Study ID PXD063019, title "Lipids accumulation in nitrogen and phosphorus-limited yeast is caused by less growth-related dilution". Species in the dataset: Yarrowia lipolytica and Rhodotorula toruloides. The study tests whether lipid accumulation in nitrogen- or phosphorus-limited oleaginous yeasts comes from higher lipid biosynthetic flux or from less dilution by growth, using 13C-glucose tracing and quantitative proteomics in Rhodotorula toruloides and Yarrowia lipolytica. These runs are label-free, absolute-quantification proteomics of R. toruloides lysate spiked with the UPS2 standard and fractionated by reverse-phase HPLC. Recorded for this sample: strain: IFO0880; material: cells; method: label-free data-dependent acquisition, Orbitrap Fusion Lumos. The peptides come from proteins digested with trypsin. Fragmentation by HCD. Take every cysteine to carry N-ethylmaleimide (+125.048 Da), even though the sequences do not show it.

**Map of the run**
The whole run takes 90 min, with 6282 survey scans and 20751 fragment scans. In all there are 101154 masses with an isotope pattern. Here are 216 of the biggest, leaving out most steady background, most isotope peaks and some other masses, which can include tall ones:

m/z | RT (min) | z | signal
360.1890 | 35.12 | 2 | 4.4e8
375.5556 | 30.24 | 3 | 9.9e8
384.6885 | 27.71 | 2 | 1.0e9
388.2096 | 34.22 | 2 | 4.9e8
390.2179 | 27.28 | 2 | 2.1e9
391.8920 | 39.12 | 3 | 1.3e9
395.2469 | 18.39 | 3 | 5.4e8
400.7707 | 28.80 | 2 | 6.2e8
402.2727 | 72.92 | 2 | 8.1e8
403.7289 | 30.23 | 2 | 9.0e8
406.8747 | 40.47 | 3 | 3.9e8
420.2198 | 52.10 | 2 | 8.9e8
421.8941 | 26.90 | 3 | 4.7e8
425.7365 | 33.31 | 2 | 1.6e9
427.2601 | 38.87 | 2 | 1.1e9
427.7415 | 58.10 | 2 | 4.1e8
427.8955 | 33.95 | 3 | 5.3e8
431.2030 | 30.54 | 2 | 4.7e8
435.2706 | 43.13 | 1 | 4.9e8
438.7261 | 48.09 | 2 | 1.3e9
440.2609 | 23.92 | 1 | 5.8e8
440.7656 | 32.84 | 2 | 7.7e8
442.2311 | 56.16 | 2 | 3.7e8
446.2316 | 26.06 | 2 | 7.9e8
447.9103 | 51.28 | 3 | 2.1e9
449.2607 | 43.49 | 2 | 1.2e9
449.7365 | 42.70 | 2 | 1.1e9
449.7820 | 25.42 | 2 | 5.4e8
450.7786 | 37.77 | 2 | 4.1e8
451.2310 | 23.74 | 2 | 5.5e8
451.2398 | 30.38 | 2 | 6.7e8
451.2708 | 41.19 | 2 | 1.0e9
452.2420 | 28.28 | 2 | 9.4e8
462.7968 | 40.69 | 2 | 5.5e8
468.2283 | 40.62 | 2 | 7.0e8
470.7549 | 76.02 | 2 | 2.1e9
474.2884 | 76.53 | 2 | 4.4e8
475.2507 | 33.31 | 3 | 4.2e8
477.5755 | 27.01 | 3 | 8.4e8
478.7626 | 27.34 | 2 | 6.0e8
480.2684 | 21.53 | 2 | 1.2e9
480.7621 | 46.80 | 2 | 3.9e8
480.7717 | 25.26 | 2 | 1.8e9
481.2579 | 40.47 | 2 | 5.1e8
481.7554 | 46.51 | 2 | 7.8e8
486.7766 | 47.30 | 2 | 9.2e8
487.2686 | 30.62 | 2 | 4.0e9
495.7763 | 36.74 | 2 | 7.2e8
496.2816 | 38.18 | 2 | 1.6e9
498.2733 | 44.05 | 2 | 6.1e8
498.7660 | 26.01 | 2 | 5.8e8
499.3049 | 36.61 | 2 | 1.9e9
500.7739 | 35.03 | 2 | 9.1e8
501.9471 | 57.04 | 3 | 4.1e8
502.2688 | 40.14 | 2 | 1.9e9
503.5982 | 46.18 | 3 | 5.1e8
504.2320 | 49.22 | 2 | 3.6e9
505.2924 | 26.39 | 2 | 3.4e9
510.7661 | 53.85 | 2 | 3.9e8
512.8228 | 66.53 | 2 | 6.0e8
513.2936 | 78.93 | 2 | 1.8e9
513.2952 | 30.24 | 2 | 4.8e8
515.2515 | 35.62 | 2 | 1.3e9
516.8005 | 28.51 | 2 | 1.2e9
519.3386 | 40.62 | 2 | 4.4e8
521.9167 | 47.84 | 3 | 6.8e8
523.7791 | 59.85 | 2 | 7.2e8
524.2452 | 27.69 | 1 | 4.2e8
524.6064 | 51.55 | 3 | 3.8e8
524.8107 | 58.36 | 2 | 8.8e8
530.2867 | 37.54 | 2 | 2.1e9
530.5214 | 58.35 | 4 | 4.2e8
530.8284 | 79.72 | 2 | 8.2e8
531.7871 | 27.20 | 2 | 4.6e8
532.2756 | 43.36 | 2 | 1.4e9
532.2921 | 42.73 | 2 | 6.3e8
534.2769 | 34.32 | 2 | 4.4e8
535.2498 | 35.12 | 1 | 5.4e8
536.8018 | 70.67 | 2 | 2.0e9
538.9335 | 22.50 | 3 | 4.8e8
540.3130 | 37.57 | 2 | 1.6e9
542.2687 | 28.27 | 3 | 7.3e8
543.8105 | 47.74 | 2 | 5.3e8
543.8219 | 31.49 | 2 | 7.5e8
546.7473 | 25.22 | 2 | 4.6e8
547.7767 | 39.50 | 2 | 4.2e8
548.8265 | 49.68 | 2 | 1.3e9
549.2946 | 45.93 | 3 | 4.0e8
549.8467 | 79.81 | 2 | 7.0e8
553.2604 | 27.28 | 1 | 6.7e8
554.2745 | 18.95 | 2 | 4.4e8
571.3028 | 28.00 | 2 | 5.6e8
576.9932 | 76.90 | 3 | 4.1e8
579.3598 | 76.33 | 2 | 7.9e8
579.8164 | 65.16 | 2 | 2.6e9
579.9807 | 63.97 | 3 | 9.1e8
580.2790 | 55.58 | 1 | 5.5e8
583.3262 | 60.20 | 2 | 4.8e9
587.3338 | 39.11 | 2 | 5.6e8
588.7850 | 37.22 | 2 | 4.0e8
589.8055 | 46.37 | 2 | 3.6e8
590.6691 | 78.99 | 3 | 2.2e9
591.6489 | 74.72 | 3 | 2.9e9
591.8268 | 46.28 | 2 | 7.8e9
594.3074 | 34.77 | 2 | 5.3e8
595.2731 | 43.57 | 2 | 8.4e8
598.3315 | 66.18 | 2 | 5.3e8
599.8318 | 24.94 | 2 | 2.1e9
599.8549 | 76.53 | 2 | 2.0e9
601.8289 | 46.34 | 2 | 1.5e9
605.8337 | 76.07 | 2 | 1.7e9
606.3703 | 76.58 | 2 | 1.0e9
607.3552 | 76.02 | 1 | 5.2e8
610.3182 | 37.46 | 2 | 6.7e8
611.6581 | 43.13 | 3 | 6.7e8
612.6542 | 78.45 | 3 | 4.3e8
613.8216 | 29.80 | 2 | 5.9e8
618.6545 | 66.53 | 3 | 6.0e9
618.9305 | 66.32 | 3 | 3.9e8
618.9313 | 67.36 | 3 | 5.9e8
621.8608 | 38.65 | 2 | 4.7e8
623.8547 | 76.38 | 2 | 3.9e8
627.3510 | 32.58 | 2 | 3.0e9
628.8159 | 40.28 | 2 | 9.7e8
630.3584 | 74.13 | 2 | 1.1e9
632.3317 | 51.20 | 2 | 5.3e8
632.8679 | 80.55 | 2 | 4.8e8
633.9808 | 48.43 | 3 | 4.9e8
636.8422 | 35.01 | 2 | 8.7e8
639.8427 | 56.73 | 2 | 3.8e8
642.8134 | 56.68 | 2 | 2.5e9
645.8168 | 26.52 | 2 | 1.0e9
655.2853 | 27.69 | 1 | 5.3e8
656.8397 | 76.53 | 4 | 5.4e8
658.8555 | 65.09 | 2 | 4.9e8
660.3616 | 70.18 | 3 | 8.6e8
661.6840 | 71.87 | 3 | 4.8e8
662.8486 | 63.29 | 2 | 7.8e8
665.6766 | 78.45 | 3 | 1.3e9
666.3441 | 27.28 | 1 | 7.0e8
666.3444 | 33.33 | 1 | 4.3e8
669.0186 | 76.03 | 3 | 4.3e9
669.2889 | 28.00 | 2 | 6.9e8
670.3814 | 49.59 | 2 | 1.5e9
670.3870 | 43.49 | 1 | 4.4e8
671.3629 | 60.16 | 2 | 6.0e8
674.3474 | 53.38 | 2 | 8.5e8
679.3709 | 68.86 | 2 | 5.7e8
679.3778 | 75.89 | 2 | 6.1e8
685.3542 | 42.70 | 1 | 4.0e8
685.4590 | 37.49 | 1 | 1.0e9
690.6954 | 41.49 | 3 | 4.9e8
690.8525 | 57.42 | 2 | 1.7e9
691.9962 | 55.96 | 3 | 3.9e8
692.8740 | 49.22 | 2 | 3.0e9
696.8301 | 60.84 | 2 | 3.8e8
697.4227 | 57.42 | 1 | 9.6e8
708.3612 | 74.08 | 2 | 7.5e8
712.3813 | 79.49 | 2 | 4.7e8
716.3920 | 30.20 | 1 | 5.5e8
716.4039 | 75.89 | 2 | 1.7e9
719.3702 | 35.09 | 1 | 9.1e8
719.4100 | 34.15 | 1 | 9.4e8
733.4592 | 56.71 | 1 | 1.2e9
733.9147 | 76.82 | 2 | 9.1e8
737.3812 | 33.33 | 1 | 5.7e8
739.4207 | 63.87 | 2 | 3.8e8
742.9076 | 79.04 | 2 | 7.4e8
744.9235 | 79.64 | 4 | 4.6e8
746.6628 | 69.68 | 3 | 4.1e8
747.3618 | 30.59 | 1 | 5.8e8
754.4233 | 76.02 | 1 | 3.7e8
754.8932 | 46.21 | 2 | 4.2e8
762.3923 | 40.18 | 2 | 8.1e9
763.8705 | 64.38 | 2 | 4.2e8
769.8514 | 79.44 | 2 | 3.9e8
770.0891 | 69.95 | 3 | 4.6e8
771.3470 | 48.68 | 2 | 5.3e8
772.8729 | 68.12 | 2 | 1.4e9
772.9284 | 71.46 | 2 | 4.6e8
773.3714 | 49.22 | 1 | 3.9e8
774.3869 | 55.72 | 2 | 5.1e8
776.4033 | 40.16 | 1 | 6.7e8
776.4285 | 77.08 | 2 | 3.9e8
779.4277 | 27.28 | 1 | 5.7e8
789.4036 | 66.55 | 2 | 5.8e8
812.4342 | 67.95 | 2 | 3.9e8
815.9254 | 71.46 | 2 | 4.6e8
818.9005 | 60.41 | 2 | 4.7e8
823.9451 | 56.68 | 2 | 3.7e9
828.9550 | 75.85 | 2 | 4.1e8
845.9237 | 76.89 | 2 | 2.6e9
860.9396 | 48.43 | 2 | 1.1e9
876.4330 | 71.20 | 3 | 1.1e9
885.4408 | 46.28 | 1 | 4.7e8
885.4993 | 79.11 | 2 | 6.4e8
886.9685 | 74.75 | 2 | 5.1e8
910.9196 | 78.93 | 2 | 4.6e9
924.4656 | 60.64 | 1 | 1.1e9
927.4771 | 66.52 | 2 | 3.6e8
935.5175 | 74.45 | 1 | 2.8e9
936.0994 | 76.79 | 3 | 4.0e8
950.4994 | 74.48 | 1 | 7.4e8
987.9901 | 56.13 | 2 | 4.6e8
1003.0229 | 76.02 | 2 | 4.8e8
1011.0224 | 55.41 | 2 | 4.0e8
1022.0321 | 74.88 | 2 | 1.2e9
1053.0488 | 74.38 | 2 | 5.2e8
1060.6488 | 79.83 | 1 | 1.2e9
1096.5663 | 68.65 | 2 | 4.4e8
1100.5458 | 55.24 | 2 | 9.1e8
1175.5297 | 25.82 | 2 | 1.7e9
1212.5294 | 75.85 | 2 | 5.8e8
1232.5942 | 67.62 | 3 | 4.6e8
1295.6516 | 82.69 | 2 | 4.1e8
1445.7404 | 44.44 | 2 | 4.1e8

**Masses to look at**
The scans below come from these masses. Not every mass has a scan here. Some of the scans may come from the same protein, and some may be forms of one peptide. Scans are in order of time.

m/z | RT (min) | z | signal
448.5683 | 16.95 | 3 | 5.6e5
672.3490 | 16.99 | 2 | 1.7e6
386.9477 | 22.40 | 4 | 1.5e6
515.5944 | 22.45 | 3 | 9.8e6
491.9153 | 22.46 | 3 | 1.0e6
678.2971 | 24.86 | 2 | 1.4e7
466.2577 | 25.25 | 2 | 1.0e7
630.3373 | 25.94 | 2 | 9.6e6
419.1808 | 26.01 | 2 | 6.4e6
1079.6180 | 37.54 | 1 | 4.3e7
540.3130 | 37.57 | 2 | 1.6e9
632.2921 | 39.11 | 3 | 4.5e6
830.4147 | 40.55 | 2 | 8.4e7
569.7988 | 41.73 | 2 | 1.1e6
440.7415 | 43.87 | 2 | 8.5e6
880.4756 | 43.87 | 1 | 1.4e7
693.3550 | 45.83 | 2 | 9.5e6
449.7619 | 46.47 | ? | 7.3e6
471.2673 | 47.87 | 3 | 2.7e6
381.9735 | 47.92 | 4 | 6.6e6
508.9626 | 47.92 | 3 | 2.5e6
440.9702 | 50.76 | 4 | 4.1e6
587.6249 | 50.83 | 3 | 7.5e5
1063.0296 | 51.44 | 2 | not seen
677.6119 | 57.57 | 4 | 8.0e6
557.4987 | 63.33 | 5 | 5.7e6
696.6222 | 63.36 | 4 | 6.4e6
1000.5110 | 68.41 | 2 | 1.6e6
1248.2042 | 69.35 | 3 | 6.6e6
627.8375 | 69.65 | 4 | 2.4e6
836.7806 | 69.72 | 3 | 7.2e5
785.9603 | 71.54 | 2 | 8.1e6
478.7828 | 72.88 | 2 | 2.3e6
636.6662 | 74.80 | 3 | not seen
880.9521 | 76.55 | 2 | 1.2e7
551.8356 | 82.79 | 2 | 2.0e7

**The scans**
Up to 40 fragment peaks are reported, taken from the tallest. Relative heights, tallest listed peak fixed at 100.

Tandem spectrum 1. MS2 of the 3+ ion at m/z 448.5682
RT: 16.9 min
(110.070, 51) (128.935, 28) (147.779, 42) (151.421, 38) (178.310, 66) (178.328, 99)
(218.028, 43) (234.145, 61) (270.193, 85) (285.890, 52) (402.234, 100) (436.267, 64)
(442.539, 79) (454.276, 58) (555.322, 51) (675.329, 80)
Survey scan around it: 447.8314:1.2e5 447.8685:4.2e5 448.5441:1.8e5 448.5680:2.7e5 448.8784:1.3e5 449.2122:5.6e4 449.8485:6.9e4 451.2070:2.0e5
Ranked matches: {"RLPSTNSGEPASK": "99%"}
From: HECT-type E3 ubiquitin transferase (FGENESH: predicted gene_6.181, A0A0K3CEP6)
Matched peaks:
234.145 y2
270.193 b2
402.234 y4
436.267 b4-H2O
454.276 b4
555.322 b5
675.329 y7

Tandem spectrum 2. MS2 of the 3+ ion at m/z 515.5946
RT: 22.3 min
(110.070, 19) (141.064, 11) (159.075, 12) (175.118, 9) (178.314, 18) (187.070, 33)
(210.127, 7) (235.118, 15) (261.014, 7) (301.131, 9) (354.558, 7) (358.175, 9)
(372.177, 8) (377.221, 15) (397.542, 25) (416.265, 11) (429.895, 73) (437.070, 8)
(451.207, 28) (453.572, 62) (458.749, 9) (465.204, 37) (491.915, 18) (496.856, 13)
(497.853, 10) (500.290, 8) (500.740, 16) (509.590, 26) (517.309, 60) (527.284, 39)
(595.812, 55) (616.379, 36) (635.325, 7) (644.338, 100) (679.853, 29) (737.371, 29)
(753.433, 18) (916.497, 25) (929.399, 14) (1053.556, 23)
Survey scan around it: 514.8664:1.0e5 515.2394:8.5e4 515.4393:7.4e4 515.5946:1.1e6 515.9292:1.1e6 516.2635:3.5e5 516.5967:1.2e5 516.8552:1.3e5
Ranked matches: {"ADAPHHYHVTLQR": "99%"}
From: HECT-type E3 ubiquitin transferase (FGENESH: predicted gene_6.181, A0A0K3CEP6)
Matched peaks:
110.070 H immonium
159.075 a2
175.118 y1
187.070 b2
235.118 int(PH)
301.131 int(HY)
372.177 int(PHH)
377.221 y6++
416.265 y3
429.895 y10+++
453.572 y11+++
458.749 y7++
465.204 b8++
491.915 y12+++
509.590 prec-H2O+++
517.309 y4
527.284 y8++
595.812 y9++
616.379 y5
635.325 y10-H2O++
644.338 y10++
679.853 y11++
737.371 y12++
753.433 y6
916.497 y7
929.399 b8
1053.556 y8

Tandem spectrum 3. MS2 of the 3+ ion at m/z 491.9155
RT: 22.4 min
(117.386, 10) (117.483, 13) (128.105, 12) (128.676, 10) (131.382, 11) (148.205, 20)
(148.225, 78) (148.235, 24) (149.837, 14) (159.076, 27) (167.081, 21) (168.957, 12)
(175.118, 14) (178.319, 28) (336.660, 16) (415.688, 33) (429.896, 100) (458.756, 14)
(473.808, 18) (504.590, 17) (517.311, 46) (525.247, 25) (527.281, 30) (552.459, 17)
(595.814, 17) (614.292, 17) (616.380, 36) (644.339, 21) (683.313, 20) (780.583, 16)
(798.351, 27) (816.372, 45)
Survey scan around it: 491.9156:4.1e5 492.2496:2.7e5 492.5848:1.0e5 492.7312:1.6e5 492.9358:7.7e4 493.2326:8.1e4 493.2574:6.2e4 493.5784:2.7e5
Relative to scan 2, this peptide measures about 71.04 Da lighter. The two peak together, so the shorter may have broken off the longer in the ion source. The peaks in common include that scan's y1, y4, y5, y7++, y8++, y9++, y10++ and y10+++.
Ranked matches: {"DAPHHYHVTLQR": "99%"}
From: HECT-type E3 ubiquitin transferase (FGENESH: predicted gene_6.181, A0A0K3CEP6)
Matched peaks:
159.076 a2
175.118 y1
429.896 y10+++
458.756 y7++
517.311 y4
527.281 y8++
595.814 y9++
616.380 y5
644.339 y10++

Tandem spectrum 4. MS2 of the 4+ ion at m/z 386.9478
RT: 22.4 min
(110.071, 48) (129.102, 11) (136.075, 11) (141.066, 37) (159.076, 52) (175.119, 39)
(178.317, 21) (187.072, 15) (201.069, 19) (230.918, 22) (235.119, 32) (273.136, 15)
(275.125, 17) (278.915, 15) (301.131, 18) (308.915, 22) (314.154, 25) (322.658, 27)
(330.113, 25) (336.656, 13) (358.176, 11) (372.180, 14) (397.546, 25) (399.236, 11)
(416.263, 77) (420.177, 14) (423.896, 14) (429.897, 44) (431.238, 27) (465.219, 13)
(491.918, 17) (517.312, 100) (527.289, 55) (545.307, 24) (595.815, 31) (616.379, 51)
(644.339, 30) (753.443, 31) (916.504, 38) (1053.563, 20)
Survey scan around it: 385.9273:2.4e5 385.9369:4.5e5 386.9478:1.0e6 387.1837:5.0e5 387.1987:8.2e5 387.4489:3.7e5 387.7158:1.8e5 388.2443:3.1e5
The same neutral mass as scan 2, at another charge and at about the same time. The peaks in common include that scan's y6, y7, y8, y8++, y9++, y10++, y10+++ and y12+++.
Ranked matches: {"ADAPHHYHVTLQR": "99%"}
From: HECT-type E3 ubiquitin transferase (FGENESH: predicted gene_6.181, A0A0K3CEP6)
Matched peaks:
110.071 H immonium
136.075 Y immonium
159.076 a2
175.119 y1
187.072 b2
235.119 int(PH)
273.136 int(HY-CO)
275.125 int(HH)
301.131 int(HY)
372.180 int(PHH)
397.546 y9+++
399.236 y3-NH3
416.263 y3
429.897 y10+++
491.918 y12+++
517.312 y4
527.289 y8++
595.815 y9++
616.379 y5
644.339 y10++
753.443 y6
916.504 y7
1053.563 y8

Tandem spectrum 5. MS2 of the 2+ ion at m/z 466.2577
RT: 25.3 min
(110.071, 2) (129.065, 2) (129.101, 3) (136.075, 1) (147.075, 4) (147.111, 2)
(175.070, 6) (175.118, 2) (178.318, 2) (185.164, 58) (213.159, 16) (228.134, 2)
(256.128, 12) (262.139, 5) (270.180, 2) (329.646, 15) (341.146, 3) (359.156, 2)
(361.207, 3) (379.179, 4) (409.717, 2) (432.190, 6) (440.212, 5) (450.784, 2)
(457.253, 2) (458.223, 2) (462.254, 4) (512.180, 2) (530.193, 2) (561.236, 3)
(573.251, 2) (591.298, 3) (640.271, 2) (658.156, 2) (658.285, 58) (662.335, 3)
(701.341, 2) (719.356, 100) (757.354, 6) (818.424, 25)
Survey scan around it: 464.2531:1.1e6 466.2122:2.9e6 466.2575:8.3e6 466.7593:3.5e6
Ranked matches: {"IVGAETVDK": "99%"}
From: DNA 3'-5' helicase (FGENESH: predicted gene_15.198, A0A0K3CUU3)
Matched peaks:
129.065 int(GA)
129.101 y1-H2O
147.111 y1
185.164 a2
213.159 b2
228.134 int(VGA)
262.139 y2
270.180 b3
359.156 int(GAET)
361.207 y3
409.717 y8++
457.253 prec-H2O++
462.254 y4
591.298 y5
662.335 y6
701.341 y7-H2O
719.356 y7
818.424 y8
Probable co-eluting peptide: SSVPEGCK (2+), giving b2 175.070, y3 432.190, y4 561.236, y5 658.285, y6 757.354

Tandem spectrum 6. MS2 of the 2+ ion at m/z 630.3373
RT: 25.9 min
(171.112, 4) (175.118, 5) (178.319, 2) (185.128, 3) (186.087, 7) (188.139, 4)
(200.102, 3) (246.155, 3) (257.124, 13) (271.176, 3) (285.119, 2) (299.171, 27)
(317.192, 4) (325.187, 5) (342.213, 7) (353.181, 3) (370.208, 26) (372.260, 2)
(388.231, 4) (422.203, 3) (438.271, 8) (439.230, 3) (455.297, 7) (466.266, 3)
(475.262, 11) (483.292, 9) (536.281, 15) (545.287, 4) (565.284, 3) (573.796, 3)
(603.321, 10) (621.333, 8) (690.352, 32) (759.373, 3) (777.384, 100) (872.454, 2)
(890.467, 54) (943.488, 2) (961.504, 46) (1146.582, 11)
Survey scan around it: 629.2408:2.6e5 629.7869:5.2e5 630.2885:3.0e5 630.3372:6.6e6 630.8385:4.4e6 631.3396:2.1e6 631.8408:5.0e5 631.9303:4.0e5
Ranked matches: {"IGQALSSQSAAAR": "99%"}
From: HECT-type E3 ubiquitin transferase (FGENESH: predicted gene_6.181, A0A0K3CEP6)
Matched peaks:
171.112 b2
175.118 y1
185.128 int(AL)
186.087 int(GQ)
200.102 int(QA)
246.155 y2
257.124 int(GQA)
271.176 a3
299.171 b3
317.192 y3
342.213 a4
353.181 b4-NH3
370.208 b4
388.231 y4
455.297 a5
466.266 b5-NH3
475.262 y5
483.292 b5
536.281 y11-H2O++
545.287 y11++
565.284 y12-NH3++
573.796 y12++
603.321 y6
621.333 prec-H2O++
690.352 y7
759.373 y8-H2O
777.384 y8
872.454 b9
890.467 y9
943.488 b10
961.504 y10
1146.582 y12

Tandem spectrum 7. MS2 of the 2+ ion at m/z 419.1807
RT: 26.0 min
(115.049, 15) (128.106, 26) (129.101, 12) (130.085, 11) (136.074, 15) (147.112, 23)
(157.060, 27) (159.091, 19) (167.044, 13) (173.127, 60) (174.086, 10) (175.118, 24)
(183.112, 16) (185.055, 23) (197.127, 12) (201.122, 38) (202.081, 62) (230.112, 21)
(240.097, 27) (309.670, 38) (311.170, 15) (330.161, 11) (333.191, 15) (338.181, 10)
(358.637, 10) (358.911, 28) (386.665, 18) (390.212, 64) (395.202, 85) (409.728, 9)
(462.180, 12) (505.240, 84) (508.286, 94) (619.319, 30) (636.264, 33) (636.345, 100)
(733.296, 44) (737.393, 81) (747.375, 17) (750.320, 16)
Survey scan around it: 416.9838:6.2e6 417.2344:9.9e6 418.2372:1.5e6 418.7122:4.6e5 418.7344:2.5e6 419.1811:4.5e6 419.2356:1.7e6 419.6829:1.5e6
Ranked matches: {"SNMDGWK": "99%"}
From: Mitochondrial carrier domain-containing protein (AAT19DRAFT_8889, A0A2T0AIH6)
Matched peaks:
129.101 y1-H2O
130.085 y1-NH3
147.112 y1
159.091 W immonium
174.086 a2
185.055 b2-NH3
202.081 b2
333.191 y2
390.212 y3
505.240 y4
733.296 y6-NH3
750.320 y6
Probable co-eluting peptide: VTQLGYR (2+), giving y1 175.118, b2 201.122, y2 338.181, y3 395.202, y4 508.286, y5 636.345, y6 737.393

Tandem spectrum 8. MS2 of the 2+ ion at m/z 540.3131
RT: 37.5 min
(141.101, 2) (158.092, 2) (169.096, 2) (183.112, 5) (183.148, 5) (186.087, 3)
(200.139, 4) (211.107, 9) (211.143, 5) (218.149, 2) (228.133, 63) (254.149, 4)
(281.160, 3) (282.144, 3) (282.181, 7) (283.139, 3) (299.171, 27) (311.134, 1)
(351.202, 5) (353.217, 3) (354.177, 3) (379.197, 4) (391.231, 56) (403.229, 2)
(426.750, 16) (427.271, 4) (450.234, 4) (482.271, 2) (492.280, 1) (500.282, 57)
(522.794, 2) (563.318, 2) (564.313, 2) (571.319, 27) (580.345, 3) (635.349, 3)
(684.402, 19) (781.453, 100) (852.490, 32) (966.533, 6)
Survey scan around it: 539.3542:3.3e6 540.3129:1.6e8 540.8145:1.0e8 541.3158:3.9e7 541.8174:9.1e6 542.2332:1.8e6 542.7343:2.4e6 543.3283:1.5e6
Ranked matches: {"LNAPLAPGQAK": "99%"}
From: Mitochondrial carrier domain-containing protein (AAT19DRAFT_8889, A0A2T0AIH6)
Matched peaks:
141.101 int(AP-CO)
158.092 int(NA-CO)
169.096 int(AP)
183.148 int(PL-CO)
186.087 int(NA)
200.139 a2
211.107 b2-NH3
211.143 int(PL)
218.149 y2
228.133 b2
281.160 b3-H2O
282.144 b3-NH3
282.181 int(APL)
283.139 int(NAP)
299.171 b3
353.217 int(APLA)
354.177 int(APGQ)
379.197 b4-NH3
391.231 y8++
403.229 y4
426.750 y9++
492.280 b5-NH3
500.282 y5
563.318 b6-NH3
564.313 int(PLAPGQ)
571.319 y6
580.345 b6
684.402 y7
781.453 y8
852.490 y9
966.533 y10

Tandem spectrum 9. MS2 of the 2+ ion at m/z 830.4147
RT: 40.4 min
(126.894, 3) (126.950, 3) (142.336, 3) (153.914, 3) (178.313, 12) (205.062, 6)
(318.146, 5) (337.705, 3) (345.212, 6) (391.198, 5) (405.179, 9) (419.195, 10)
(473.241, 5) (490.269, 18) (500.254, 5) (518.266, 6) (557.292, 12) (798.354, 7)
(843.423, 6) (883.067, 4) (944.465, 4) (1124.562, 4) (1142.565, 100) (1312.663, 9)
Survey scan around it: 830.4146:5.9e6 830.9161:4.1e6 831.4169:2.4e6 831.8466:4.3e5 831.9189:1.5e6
Ranked matches: {"VTM[+15.9949]GLPTTGSAAPDPTK": "90%"}
From: Mitochondrial carrier domain-containing protein (AAT19DRAFT_8889, A0A2T0AIH6)
Matched peaks:
205.062 int(M[+15.9949]G)
318.146 int(M[+15.9949]GL)
345.212 y3
405.179 b4
419.195 int(TM[+15.9949]GL)
490.269 a5
500.254 b5-H2O
518.266 b5
557.292 y5
843.423 y9
944.465 y10
1124.562 y12-H2O
1142.565 y12
1312.663 y14

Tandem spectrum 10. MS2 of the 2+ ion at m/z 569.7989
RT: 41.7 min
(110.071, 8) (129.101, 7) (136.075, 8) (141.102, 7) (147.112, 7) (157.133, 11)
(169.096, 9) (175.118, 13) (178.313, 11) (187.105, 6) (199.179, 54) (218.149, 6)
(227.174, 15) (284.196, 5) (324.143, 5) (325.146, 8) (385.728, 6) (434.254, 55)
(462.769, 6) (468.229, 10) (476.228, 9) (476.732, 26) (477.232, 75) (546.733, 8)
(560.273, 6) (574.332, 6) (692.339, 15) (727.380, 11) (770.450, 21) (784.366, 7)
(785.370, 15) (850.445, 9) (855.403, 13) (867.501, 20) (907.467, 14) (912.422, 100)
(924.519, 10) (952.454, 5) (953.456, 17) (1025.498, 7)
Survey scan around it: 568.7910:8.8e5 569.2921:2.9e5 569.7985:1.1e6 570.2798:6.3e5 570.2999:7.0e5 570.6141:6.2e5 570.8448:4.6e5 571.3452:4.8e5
Ranked matches: {"LIGYSMQGAAK": "99%"}
From: Mitochondrial carrier domain-containing protein (AAT19DRAFT_8889, A0A2T0AIH6)
Matched peaks:
129.101 y1-H2O
136.075 Y immonium
147.112 y1
199.179 a2
218.149 y2
227.174 b2
284.196 b3
692.339 y7
855.403 y8
912.422 y9
1025.498 y10

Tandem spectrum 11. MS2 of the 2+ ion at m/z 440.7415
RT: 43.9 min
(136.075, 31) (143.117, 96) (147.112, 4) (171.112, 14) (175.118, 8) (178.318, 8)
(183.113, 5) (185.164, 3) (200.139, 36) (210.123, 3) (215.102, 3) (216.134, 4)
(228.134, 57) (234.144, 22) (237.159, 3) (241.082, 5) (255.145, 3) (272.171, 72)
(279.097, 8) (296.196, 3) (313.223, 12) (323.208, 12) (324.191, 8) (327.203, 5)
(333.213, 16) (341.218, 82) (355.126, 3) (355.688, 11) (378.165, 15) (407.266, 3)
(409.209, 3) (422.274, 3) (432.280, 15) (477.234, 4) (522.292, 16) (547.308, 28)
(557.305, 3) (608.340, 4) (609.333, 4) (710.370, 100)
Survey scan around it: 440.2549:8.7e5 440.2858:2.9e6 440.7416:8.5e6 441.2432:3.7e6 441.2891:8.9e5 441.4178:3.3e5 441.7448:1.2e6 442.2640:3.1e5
Ranked matches: {"GLYDVVSK": "99%"}
From: HECT-type E3 ubiquitin transferase (FGENESH: predicted gene_6.181, A0A0K3CEP6)
Matched peaks:
136.075 Y immonium
143.117 a2
147.112 y1
171.112 b2
215.102 int(DV)
216.134 y2-H2O
234.144 y2
279.097 int(YD)
333.213 y3
355.688 y6++
378.165 int(YDV)
432.280 y4
477.234 int(YDVV)
547.308 y5
710.370 y6

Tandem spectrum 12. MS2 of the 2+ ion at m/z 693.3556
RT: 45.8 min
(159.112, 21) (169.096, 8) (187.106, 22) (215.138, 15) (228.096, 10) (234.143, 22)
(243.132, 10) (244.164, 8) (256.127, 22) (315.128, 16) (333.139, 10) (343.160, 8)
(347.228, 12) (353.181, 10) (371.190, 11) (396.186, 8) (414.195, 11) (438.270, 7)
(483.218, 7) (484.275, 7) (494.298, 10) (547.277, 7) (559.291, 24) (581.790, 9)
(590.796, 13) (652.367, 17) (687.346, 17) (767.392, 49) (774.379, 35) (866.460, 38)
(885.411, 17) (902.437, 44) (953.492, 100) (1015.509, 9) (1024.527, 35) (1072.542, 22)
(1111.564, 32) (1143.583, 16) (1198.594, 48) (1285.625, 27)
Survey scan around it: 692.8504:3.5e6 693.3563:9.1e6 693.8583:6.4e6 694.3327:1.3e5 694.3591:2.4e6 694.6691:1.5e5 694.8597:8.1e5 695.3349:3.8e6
Ranked matches: {"ELAGIQSGAPMSPK": "99%"}
From: DNA 3'-5' helicase (FGENESH: predicted gene_15.198, A0A0K3CUU3)
Matched peaks:
215.138 a2
243.132 b2
244.164 y2
353.181 b4-H2O
371.190 b4
484.275 b5
559.291 y5
687.346 y7
774.379 y8
885.411 y9-NH3
902.437 y9
1015.509 y10
1072.542 y11
1143.583 y12
Probable co-eluting peptide: VSSSASVDSAFISK (2+), giving b2 187.106, y2 234.143, y3 347.228, y4 494.298, y6 652.367, y7 767.392, y8 866.460, y9 953.492, y10 1024.527, y11 1111.564, y12 1198.594, y13 1285.625

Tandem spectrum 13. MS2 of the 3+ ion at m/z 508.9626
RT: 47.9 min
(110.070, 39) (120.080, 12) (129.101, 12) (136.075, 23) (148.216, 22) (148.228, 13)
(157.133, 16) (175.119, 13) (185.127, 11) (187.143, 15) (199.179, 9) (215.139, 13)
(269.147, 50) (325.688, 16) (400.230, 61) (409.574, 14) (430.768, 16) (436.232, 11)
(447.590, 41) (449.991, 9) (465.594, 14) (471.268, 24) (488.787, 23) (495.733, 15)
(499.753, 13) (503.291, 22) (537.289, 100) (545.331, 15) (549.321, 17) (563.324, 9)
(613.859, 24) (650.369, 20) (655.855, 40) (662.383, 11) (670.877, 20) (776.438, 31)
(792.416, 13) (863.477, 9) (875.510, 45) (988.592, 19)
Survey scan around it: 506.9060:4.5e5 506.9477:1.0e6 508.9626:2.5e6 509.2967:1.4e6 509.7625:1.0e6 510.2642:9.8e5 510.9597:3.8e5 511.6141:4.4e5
Ranked matches: {"LANHLINVLHGPAR": "99%"}
From: HECT-type E3 ubiquitin transferase (FGENESH: predicted gene_6.181, A0A0K3CEP6)
Matched peaks:
110.070 H immonium
157.133 a2
175.119 y1
185.127 b2
269.147 y5++
325.688 y6++
400.230 y4
409.574 y11+++
436.232 b4
447.590 y12+++
471.268 y13+++
488.787 y9++
503.291 prec-NH3+++
537.289 y5
545.331 y10++
549.321 b5
563.324 b10++
613.859 y11++
650.369 y6
670.877 y12++
776.438 b7
863.477 y8
875.510 b8
988.592 b9

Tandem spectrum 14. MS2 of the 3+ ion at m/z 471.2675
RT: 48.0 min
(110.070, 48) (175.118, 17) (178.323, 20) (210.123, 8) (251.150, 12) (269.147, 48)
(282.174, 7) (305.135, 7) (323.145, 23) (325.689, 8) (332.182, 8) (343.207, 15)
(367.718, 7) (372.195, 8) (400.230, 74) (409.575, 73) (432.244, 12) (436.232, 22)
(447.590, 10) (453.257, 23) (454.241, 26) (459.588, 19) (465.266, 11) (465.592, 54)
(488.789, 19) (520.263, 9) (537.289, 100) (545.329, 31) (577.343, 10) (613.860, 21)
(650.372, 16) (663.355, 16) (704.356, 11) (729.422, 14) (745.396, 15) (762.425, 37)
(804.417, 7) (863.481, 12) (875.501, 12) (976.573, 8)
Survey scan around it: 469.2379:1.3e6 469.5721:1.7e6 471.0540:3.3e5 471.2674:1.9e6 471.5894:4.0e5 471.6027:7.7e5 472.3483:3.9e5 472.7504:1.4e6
Relative to scan 13, the neutral mass is about 113.09 Da lighter. The peaks in common include scan 13's y6, y6++, y8, y9++, y10++, y11++, y11+++ and y12+++. Moved by the same mass: scan 13's b4 to 323.145 (b3 here), b5 to 436.232 (b4 here), b7 to 663.355 (b6 here), b8 to 762.425 (b7 here), b9 to 875.501 (b8 here).
Ranked matches: {"ANHLINVLHGPAR": "99%"}
From: HECT-type E3 ubiquitin transferase (FGENESH: predicted gene_6.181, A0A0K3CEP6)
Matched peaks:
110.070 H immonium
175.118 y1
251.150 int(HL)
269.147 y5++
305.135 b3-H2O
323.145 b3
325.689 y6++
332.182 b6++
343.207 y3
400.230 y4
409.575 y11+++
432.244 y8++
436.232 b4
447.590 y12+++
465.266 prec-H2O+++
465.592 prec-NH3+++
488.789 y9++
520.263 y5-NH3
537.289 y5
545.329 y10++
613.860 y11++
650.372 y6
663.355 b6
745.396 b7-NH3
762.425 b7
863.481 y8
875.501 b8
976.573 y9

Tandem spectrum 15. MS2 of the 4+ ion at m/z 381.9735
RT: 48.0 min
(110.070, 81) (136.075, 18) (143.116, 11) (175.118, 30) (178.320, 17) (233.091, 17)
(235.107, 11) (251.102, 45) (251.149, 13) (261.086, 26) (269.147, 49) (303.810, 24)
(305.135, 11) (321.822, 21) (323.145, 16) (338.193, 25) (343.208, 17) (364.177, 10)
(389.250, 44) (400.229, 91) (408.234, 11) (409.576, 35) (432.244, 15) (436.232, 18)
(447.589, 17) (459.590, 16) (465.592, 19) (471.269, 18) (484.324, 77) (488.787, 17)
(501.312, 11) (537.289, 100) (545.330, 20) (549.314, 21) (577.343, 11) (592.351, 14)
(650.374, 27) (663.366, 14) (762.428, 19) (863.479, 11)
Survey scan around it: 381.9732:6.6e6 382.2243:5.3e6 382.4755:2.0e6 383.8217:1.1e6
The same neutral mass as scan 13, at another charge and at about the same time. The peaks in common include that scan's y5++, y6, y8, y9++, y10++, y11+++, y12+++ and y13+++.
Ranked matches: {"LANHLINVLHGPAR": "99%"}
From: HECT-type E3 ubiquitin transferase (FGENESH: predicted gene_6.181, A0A0K3CEP6)
Matched peaks:
110.070 H immonium
175.118 y1
251.149 int(HL)
269.147 y5++
323.145 int(ANH)
343.208 y3
400.229 y4
408.234 a4
409.576 y11+++
432.244 y8++
436.232 b4
447.589 y12+++
471.269 y13+++
488.787 y9++
537.289 y5
545.330 y10++
549.314 b5
650.374 y6
863.479 y8

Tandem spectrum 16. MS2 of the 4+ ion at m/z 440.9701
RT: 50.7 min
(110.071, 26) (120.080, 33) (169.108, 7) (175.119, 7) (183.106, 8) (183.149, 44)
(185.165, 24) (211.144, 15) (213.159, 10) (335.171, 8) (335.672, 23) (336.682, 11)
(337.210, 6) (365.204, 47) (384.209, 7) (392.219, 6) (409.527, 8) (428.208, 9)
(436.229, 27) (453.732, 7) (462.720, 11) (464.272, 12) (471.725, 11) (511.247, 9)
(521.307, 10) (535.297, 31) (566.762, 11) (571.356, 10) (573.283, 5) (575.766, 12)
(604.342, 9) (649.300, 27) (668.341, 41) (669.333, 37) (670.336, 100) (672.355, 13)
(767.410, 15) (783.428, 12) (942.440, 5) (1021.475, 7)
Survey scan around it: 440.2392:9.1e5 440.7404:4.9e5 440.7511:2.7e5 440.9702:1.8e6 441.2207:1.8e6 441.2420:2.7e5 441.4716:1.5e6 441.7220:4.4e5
Ranked matches: {"RAHVFEDSFHVFNR": "99%"}
From: HECT-type E3 ubiquitin transferase (FGENESH: predicted gene_6.181, A0A0K3CEP6)
Matched peaks:
110.071 H immonium
120.080 F immonium
175.119 y1
183.106 b3++
336.682 y5++
337.210 a3
365.204 b3
409.527 b10+++
428.208 b7++
436.229 y3
453.732 y7++
462.720 b8-H2O++
464.272 b4
471.725 b8++
511.247 y8++
535.297 y4
566.762 y9-H2O++
575.766 y9++
649.300 y10++
672.355 y5
942.440 b8
1021.475 y8

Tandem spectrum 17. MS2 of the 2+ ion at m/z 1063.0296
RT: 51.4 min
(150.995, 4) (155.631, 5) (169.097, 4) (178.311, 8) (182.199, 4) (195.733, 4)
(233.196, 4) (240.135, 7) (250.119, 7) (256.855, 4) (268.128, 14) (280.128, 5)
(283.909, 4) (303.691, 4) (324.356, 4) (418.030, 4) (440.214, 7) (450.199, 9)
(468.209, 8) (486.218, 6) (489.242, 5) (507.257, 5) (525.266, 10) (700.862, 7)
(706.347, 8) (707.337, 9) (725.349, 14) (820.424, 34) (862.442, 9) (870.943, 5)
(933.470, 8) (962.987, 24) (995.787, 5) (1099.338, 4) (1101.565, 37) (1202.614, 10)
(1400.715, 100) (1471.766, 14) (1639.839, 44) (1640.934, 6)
Ranked matches: {"EAPSTPAAPTTPAAGVSAQSWK": "90%"}
From: HECT-type E3 ubiquitin transferase (FGENESH: predicted gene_6.181, A0A0K3CEP6)
Matched peaks:
169.097 int(AP)
240.135 int(PAA)
280.128 b3-H2O
468.209 b5-H2O
486.218 b5
525.266 int(PSTPAA)
700.862 y14++
706.347 y6
707.337 b8-H2O
725.349 b8
820.424 y17++
862.442 y8
870.943 y18++
933.470 y9
962.987 y20++
1101.565 y11
1202.614 y12
1400.715 y14
1471.766 y15
1639.839 y17

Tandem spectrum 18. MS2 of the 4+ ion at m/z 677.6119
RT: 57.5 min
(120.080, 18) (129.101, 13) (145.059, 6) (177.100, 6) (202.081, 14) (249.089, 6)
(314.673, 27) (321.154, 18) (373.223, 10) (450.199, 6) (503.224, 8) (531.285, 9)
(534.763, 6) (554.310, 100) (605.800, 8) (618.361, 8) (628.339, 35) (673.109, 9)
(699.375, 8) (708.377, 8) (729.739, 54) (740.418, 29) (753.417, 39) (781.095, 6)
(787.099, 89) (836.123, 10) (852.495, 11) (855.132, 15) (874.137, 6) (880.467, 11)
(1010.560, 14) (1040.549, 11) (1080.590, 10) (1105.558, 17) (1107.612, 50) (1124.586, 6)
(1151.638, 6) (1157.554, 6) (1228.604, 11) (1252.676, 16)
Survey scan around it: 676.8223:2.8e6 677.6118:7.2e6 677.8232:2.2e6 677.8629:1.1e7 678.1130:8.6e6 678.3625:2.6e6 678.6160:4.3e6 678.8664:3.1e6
Ranked matches: {"SGGFTAPRPAGSAAPFKPPTLAPSTAPR": "99%"}
From: DNA 3'-5' helicase (FGENESH: predicted gene_15.198, A0A0K3CUU3)
Matched peaks:
120.080 F immonium
145.059 b2
202.081 b3
314.673 y6++
373.223 int(PFK)
450.199 b5
503.224 b6-H2O
531.285 y5
534.763 b12-H2O++
554.310 y11++
605.800 b14-H2O++
618.361 y12++
628.339 y6
673.109 prec-H2O++++
699.375 y7
729.739 y22+++
740.418 y14++
753.417 y23+++
787.099 y24+++
836.123 y25+++
855.132 y26+++
874.137 y27+++
1010.560 y10
1040.549 b22++
1107.612 y11
1157.554 b13
1228.604 b14

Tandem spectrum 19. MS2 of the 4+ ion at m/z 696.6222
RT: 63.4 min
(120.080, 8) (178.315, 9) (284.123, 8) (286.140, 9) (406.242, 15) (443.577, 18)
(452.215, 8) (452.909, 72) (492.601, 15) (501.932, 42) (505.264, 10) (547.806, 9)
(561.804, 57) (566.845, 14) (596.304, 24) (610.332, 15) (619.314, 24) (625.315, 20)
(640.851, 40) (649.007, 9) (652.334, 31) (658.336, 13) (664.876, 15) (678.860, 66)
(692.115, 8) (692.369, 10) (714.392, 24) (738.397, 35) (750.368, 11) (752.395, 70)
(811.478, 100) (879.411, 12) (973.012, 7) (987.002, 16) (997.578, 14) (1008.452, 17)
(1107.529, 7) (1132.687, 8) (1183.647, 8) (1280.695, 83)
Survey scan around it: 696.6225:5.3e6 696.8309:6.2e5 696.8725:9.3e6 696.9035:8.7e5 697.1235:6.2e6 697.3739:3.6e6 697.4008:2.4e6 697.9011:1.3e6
Ranked matches: {"RRAPETPGGSLPHFPGESVPNLIAQR": "90%"}
From: HECT-type E3 ubiquitin transferase (FGENESH: predicted gene_6.181, A0A0K3CEP6)
Matched peaks:
120.080 F immonium
284.123 int(PGE)
406.242 y7++
452.909 b13+++
501.932 b14+++
505.264 b10++
561.804 b11++
596.304 b17+++
625.315 b18+++
640.851 y12++
658.336 b19+++
678.860 b13++
692.115 prec-H2O++++
692.369 prec-NH3++++
714.392 y13++
752.395 b14++
811.478 y7
987.002 b19++
997.578 y9
1183.647 y11
1280.695 y12

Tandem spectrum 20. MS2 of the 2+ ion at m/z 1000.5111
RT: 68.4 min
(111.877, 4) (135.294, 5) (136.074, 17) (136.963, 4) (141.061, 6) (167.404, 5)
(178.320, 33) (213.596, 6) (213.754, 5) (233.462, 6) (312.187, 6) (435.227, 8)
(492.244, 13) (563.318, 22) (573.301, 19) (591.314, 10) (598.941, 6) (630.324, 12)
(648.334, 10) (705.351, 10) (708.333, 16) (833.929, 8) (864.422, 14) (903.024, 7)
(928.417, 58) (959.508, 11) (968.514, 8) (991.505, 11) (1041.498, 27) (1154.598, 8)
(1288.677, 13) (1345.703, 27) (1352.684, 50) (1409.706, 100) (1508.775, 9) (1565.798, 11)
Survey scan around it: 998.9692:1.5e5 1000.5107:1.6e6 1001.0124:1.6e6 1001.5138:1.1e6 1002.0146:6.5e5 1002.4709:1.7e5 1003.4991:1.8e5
Ranked matches: {"GLYTGVGPTLIGYSM[+15.9949]QGAAK": "90%"}
From: Mitochondrial carrier domain-containing protein (AAT19DRAFT_8889, A0A2T0AIH6)
Matched peaks:
136.074 Y immonium
435.227 b4
492.244 b5
563.318 a6
573.301 b6-H2O
591.314 b6
630.324 b7-H2O
648.334 b7
705.351 y14++
708.333 y7
833.929 y17++
864.422 y9-CH4SO
928.417 y9
968.514 prec-CH4SO++
991.505 prec-H2O++
1041.498 y10
1345.703 y14-CH4SO
1352.684 y13
1409.706 y14
1508.775 y15
1565.798 y16

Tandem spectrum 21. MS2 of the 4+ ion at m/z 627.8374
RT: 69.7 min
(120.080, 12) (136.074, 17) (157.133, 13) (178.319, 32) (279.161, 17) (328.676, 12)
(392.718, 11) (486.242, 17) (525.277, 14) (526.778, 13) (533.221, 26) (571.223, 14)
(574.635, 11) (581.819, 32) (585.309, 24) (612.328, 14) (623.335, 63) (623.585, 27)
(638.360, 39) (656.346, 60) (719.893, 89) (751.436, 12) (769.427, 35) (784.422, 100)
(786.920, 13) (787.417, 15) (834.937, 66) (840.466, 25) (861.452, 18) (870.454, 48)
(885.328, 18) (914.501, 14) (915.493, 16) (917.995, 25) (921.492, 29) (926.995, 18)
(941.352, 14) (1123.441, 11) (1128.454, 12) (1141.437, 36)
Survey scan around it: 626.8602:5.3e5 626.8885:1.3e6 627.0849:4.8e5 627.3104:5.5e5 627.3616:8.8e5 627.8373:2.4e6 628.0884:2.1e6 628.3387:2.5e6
Ranked matches: {"TRNNVALATEYLLQHPDVVGAAR": "99%"}
From: HECT-type E3 ubiquitin transferase (FGENESH: predicted gene_6.181, A0A0K3CEP6)
Matched peaks:
136.074 Y immonium
328.676 b6++
392.718 y8++
486.242 b4
525.277 y10++
526.778 b10-H2O++
581.819 y11++
585.309 b5
623.335 prec-H2O++++
623.585 prec-NH3++++
638.360 y12++
656.346 b6
719.893 y13++
769.427 b7
784.422 y8
834.937 y15++
840.466 b8
861.452 y16-H2O++
870.454 y16++
917.995 y17-H2O++
921.492 y9
926.995 y17++

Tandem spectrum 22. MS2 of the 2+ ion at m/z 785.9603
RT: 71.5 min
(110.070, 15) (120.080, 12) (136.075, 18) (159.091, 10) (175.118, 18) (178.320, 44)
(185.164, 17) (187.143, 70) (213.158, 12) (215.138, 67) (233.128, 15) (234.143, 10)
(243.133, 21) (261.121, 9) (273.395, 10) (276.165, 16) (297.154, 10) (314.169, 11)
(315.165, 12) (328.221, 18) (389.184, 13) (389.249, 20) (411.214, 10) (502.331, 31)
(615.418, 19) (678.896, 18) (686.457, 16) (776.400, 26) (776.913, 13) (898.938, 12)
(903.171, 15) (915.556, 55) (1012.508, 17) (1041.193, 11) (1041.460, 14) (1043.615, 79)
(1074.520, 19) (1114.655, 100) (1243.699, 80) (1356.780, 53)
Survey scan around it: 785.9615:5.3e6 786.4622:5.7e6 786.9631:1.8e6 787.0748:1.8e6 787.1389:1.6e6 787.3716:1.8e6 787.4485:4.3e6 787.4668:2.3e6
Ranked matches: {"TILEAQQTAILLTR": "99%"}
From: HECT-type E3 ubiquitin transferase (FGENESH: predicted gene_6.181, A0A0K3CEP6)
Matched peaks:
175.118 y1
187.143 a2
215.138 b2
243.133 int(LE)
276.165 y2
314.169 int(LEA)
328.221 b3
389.249 y3
502.331 y4
615.418 y5
678.896 y12++
686.457 y6
915.556 y8
1043.615 y9
1114.655 y10
1243.699 y11
1356.780 y12

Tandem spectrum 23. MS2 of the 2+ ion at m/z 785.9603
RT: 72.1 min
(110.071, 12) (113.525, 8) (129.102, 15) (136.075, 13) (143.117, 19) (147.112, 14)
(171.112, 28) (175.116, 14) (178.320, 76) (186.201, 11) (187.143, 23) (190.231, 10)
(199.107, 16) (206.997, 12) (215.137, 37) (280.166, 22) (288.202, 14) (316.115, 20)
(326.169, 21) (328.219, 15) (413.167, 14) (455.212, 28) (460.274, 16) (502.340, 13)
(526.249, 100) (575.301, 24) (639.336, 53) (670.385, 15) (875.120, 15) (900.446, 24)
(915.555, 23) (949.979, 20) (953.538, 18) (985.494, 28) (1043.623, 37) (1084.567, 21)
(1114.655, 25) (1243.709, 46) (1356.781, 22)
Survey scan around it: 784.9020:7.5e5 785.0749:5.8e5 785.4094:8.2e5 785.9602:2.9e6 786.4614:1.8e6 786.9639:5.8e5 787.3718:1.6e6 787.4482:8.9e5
The same precursor as scan 22. Recurring here: scan 22's b3, y1, y4, y8, y9, y10, y11 and y12.
Ranked matches: {"TILEAQQTAILLTR": "99%"}
From: HECT-type E3 ubiquitin transferase (FGENESH: predicted gene_6.181, A0A0K3CEP6)
Matched peaks:
175.116 y1
187.143 a2
215.137 b2
328.219 b3
502.340 y4
639.336 b6-NH3
670.385 y12-NH3++
915.555 y8
1043.623 y9
1114.655 y10
1243.709 y11
1356.781 y12

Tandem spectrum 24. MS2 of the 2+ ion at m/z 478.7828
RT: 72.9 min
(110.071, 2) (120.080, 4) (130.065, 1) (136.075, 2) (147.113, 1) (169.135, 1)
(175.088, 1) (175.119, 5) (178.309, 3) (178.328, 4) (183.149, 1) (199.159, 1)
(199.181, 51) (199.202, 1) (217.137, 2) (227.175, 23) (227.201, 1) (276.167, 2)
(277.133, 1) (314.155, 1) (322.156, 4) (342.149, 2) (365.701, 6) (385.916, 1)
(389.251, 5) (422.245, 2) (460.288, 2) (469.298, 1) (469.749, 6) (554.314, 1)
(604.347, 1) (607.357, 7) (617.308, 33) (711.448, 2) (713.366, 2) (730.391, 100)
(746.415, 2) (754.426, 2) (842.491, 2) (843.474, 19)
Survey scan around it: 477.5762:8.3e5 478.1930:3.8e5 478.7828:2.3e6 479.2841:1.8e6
Ranked matches: {"LLLCLTR": "99%"}
From: HECT-type E3 ubiquitin transferase (FGENESH: predicted gene_6.181, A0A0K3CEP6)
Matched peaks:
175.119 y1
199.181 a2
227.175 b2
276.167 y2
314.155 int(LC-CO)
342.149 int(LC)
365.701 y5++
389.251 y3
422.245 y6++
617.308 y4
713.366 y5-NH3
730.391 y5
843.474 y6

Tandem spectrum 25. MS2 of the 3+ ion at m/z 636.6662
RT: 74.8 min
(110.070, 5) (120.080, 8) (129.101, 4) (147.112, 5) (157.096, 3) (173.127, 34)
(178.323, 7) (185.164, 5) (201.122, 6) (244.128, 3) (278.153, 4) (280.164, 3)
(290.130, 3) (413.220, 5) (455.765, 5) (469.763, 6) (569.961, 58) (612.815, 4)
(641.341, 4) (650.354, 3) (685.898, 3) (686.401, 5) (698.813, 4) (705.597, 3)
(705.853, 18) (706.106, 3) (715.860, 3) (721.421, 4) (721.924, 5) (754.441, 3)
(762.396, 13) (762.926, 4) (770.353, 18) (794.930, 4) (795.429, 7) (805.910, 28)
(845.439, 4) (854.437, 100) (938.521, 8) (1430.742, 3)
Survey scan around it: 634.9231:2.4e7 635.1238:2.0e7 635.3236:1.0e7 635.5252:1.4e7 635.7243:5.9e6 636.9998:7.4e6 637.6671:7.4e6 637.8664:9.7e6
Ranked matches: {"SLPSLWGRQIPYTMMK": "99%"}
From: Mitochondrial carrier domain-containing protein (AAT19DRAFT_8889, A0A2T0AIH6)
Matched peaks:
129.101 y1-H2O
147.112 y1
173.127 a2
201.122 b2
278.153 y2
280.164 b3-H2O
569.961 y14+++
612.815 y10++
705.853 y11++
762.396 y12++
770.353 y6
805.910 y13++
845.439 y14-H2O++
854.437 y14++

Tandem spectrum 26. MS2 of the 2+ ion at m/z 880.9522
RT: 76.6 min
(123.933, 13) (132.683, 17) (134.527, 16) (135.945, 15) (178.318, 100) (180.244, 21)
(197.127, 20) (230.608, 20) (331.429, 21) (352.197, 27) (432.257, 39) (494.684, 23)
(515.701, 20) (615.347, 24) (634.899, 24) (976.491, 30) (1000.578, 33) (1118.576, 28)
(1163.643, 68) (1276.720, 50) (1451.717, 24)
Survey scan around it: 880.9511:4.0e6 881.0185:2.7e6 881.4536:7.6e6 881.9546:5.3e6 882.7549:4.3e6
Ranked matches: {"VPLEGFAALQGMN[+0.9840]GVTR": "80%"}
From: HECT-type E3 ubiquitin transferase (FGENESH: predicted gene_6.181, A0A0K3CEP6), if the peptide is right
Matched peaks:
197.127 b2
432.257 y4
976.491 y9
1118.576 y11
1451.717 y14

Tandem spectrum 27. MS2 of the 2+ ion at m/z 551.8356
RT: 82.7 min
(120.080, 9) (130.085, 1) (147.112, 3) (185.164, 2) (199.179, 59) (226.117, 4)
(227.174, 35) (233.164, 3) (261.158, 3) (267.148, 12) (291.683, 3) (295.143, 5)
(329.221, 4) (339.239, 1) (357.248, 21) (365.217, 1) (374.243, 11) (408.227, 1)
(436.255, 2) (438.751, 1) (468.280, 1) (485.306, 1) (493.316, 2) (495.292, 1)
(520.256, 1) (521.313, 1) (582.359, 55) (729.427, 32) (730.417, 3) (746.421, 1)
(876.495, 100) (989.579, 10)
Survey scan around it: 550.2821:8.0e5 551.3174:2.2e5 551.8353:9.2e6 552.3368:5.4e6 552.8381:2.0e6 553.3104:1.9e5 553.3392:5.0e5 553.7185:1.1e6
Ranked matches: {"LLFFPQPLK": "99%"}
From: HECT-type E3 ubiquitin transferase (FGENESH: predicted gene_6.181, A0A0K3CEP6)
Matched peaks:
120.080 F immonium
130.085 y1-NH3
147.112 y1
199.179 a2
226.117 int(PQ)
227.174 b2
233.164 int(LF-CO)
261.158 int(LF)
267.148 int(FF-CO)
291.683 y5++
295.143 int(FF)
339.239 y3-H2O
357.248 y3
365.217 y6++
374.243 b3
408.227 int(LFF)
436.255 int(PQPL)
438.751 y7++
468.280 y4-NH3
485.306 y4
493.316 a4
495.292 y8++
520.256 int(FFPQ)
521.313 b4
582.359 y5
729.427 y6
746.421 b6
876.495 y7
989.579 y8

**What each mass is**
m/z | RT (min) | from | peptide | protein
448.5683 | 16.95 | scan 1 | RLPSTNSGEPASK | HECT-type E3 ubiquitin transferase (A0A0K3CEP6)
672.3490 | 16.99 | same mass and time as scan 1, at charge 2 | RLPSTNSGEPASK | HECT-type E3 ubiquitin transferase (A0A0K3CEP6)
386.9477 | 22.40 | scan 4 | ADAPHHYHVTLQR | HECT-type E3 ubiquitin transferase (A0A0K3CEP6)
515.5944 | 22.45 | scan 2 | ADAPHHYHVTLQR | HECT-type E3 ubiquitin transferase (A0A0K3CEP6)
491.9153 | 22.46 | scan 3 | DAPHHYHVTLQR | HECT-type E3 ubiquitin transferase (A0A0K3CEP6)
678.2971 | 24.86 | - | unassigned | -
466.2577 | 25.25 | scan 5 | IVGAETVDK | DNA 3'-5' helicase (A0A0K3CUU3)
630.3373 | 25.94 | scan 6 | IGQALSSQSAAAR | HECT-type E3 ubiquitin transferase (A0A0K3CEP6)
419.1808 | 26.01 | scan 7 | SNMDGWK | Mitochondrial carrier domain-containing protein (A0A2T0AIH6)
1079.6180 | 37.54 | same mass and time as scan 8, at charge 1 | LNAPLAPGQAK | Mitochondrial carrier domain-containing protein (A0A2T0AIH6)
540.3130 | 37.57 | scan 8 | LNAPLAPGQAK | Mitochondrial carrier domain-containing protein (A0A2T0AIH6)
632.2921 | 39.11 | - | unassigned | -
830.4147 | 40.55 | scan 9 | VTM[+15.9949]GLPTTGSAAPDPTK | Mitochondrial carrier domain-containing protein (A0A2T0AIH6)
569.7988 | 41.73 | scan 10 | LIGYSMQGAAK | Mitochondrial carrier domain-containing protein (A0A2T0AIH6)
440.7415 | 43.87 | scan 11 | GLYDVVSK | HECT-type E3 ubiquitin transferase (A0A0K3CEP6)
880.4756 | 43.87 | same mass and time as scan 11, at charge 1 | GLYDVVSK | HECT-type E3 ubiquitin transferase (A0A0K3CEP6)
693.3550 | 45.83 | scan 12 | ELAGIQSGAPMSPK | DNA 3'-5' helicase (A0A0K3CUU3)
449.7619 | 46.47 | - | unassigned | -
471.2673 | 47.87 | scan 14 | ANHLINVLHGPAR | HECT-type E3 ubiquitin transferase (A0A0K3CEP6)
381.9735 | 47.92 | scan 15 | LANHLINVLHGPAR | HECT-type E3 ubiquitin transferase (A0A0K3CEP6)
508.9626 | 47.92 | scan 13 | LANHLINVLHGPAR | HECT-type E3 ubiquitin transferase (A0A0K3CEP6)
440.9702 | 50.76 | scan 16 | RAHVFEDSFHVFNR | HECT-type E3 ubiquitin transferase (A0A0K3CEP6)
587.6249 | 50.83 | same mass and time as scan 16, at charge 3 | RAHVFEDSFHVFNR | HECT-type E3 ubiquitin transferase (A0A0K3CEP6)
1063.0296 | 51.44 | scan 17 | EAPSTPAAPTTPAAGVSAQSWK | HECT-type E3 ubiquitin transferase (A0A0K3CEP6)
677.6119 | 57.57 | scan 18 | SGGFTAPRPAGSAAPFKPPTLAPSTAPR | DNA 3'-5' helicase (A0A0K3CUU3)
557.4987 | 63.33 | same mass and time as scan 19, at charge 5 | RRAPETPGGSLPHFPGESVPNLIAQR | HECT-type E3 ubiquitin transferase (A0A0K3CEP6)
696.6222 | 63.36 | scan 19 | RRAPETPGGSLPHFPGESVPNLIAQR | HECT-type E3 ubiquitin transferase (A0A0K3CEP6)
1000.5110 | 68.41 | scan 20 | GLYTGVGPTLIGYSM[+15.9949]QGAAK | Mitochondrial carrier domain-containing protein (A0A2T0AIH6)
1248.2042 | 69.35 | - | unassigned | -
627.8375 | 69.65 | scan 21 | TRNNVALATEYLLQHPDVVGAAR | HECT-type E3 ubiquitin transferase (A0A0K3CEP6)
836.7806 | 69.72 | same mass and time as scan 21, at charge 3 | TRNNVALATEYLLQHPDVVGAAR | HECT-type E3 ubiquitin transferase (A0A0K3CEP6)
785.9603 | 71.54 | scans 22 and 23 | TILEAQQTAILLTR | HECT-type E3 ubiquitin transferase (A0A0K3CEP6)
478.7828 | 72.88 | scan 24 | LLLCLTR | HECT-type E3 ubiquitin transferase (A0A0K3CEP6)
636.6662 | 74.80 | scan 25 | SLPSLWGRQIPYTMMK | Mitochondrial carrier domain-containing protein (A0A2T0AIH6)
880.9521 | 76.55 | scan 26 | VPLEGFAALQGMN[+0.9840]GVTR (uncertain) | HECT-type E3 ubiquitin transferase (A0A0K3CEP6), if the peptide is right
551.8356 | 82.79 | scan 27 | LLFFPQPLK | HECT-type E3 ubiquitin transferase (A0A0K3CEP6)

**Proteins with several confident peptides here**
- Scans 1, 2, 3, 4, 6, 11, 13, 14, 15, 16, 17, 19, 21, 22, 23, 24 and 27: 14 peptides of HECT-type E3 ubiquitin transferase (FGENESH: predicted gene_6.181, A0A0K3CEP6). These scans cover residues 261-282, 329-341, 1219-1232, 1372-1394, 1683-1689, 1791-1803, 2589-2602, 2965-2973, 3035-3060, 3321-3333, 3468-3481 and 3674-3681 of its 3819 residues. Scan 26 may belong here too.
- Scans 5, 12 and 18: 3 peptides of DNA 3'-5' helicase (FGENESH: predicted gene_15.198, A0A0K3CUU3). These scans cover residues 150-158, 942-969 and 1060-1073 of its 1428 residues.
- Scans 7, 8, 9, 10, 20 and 25: 6 peptides of Mitochondrial carrier domain-containing protein (AAT19DRAFT_8889, A0A2T0AIH6). These scans cover residues 125-131, 142-161, 244-259, 315-325 and 367-383 of its 384 residues.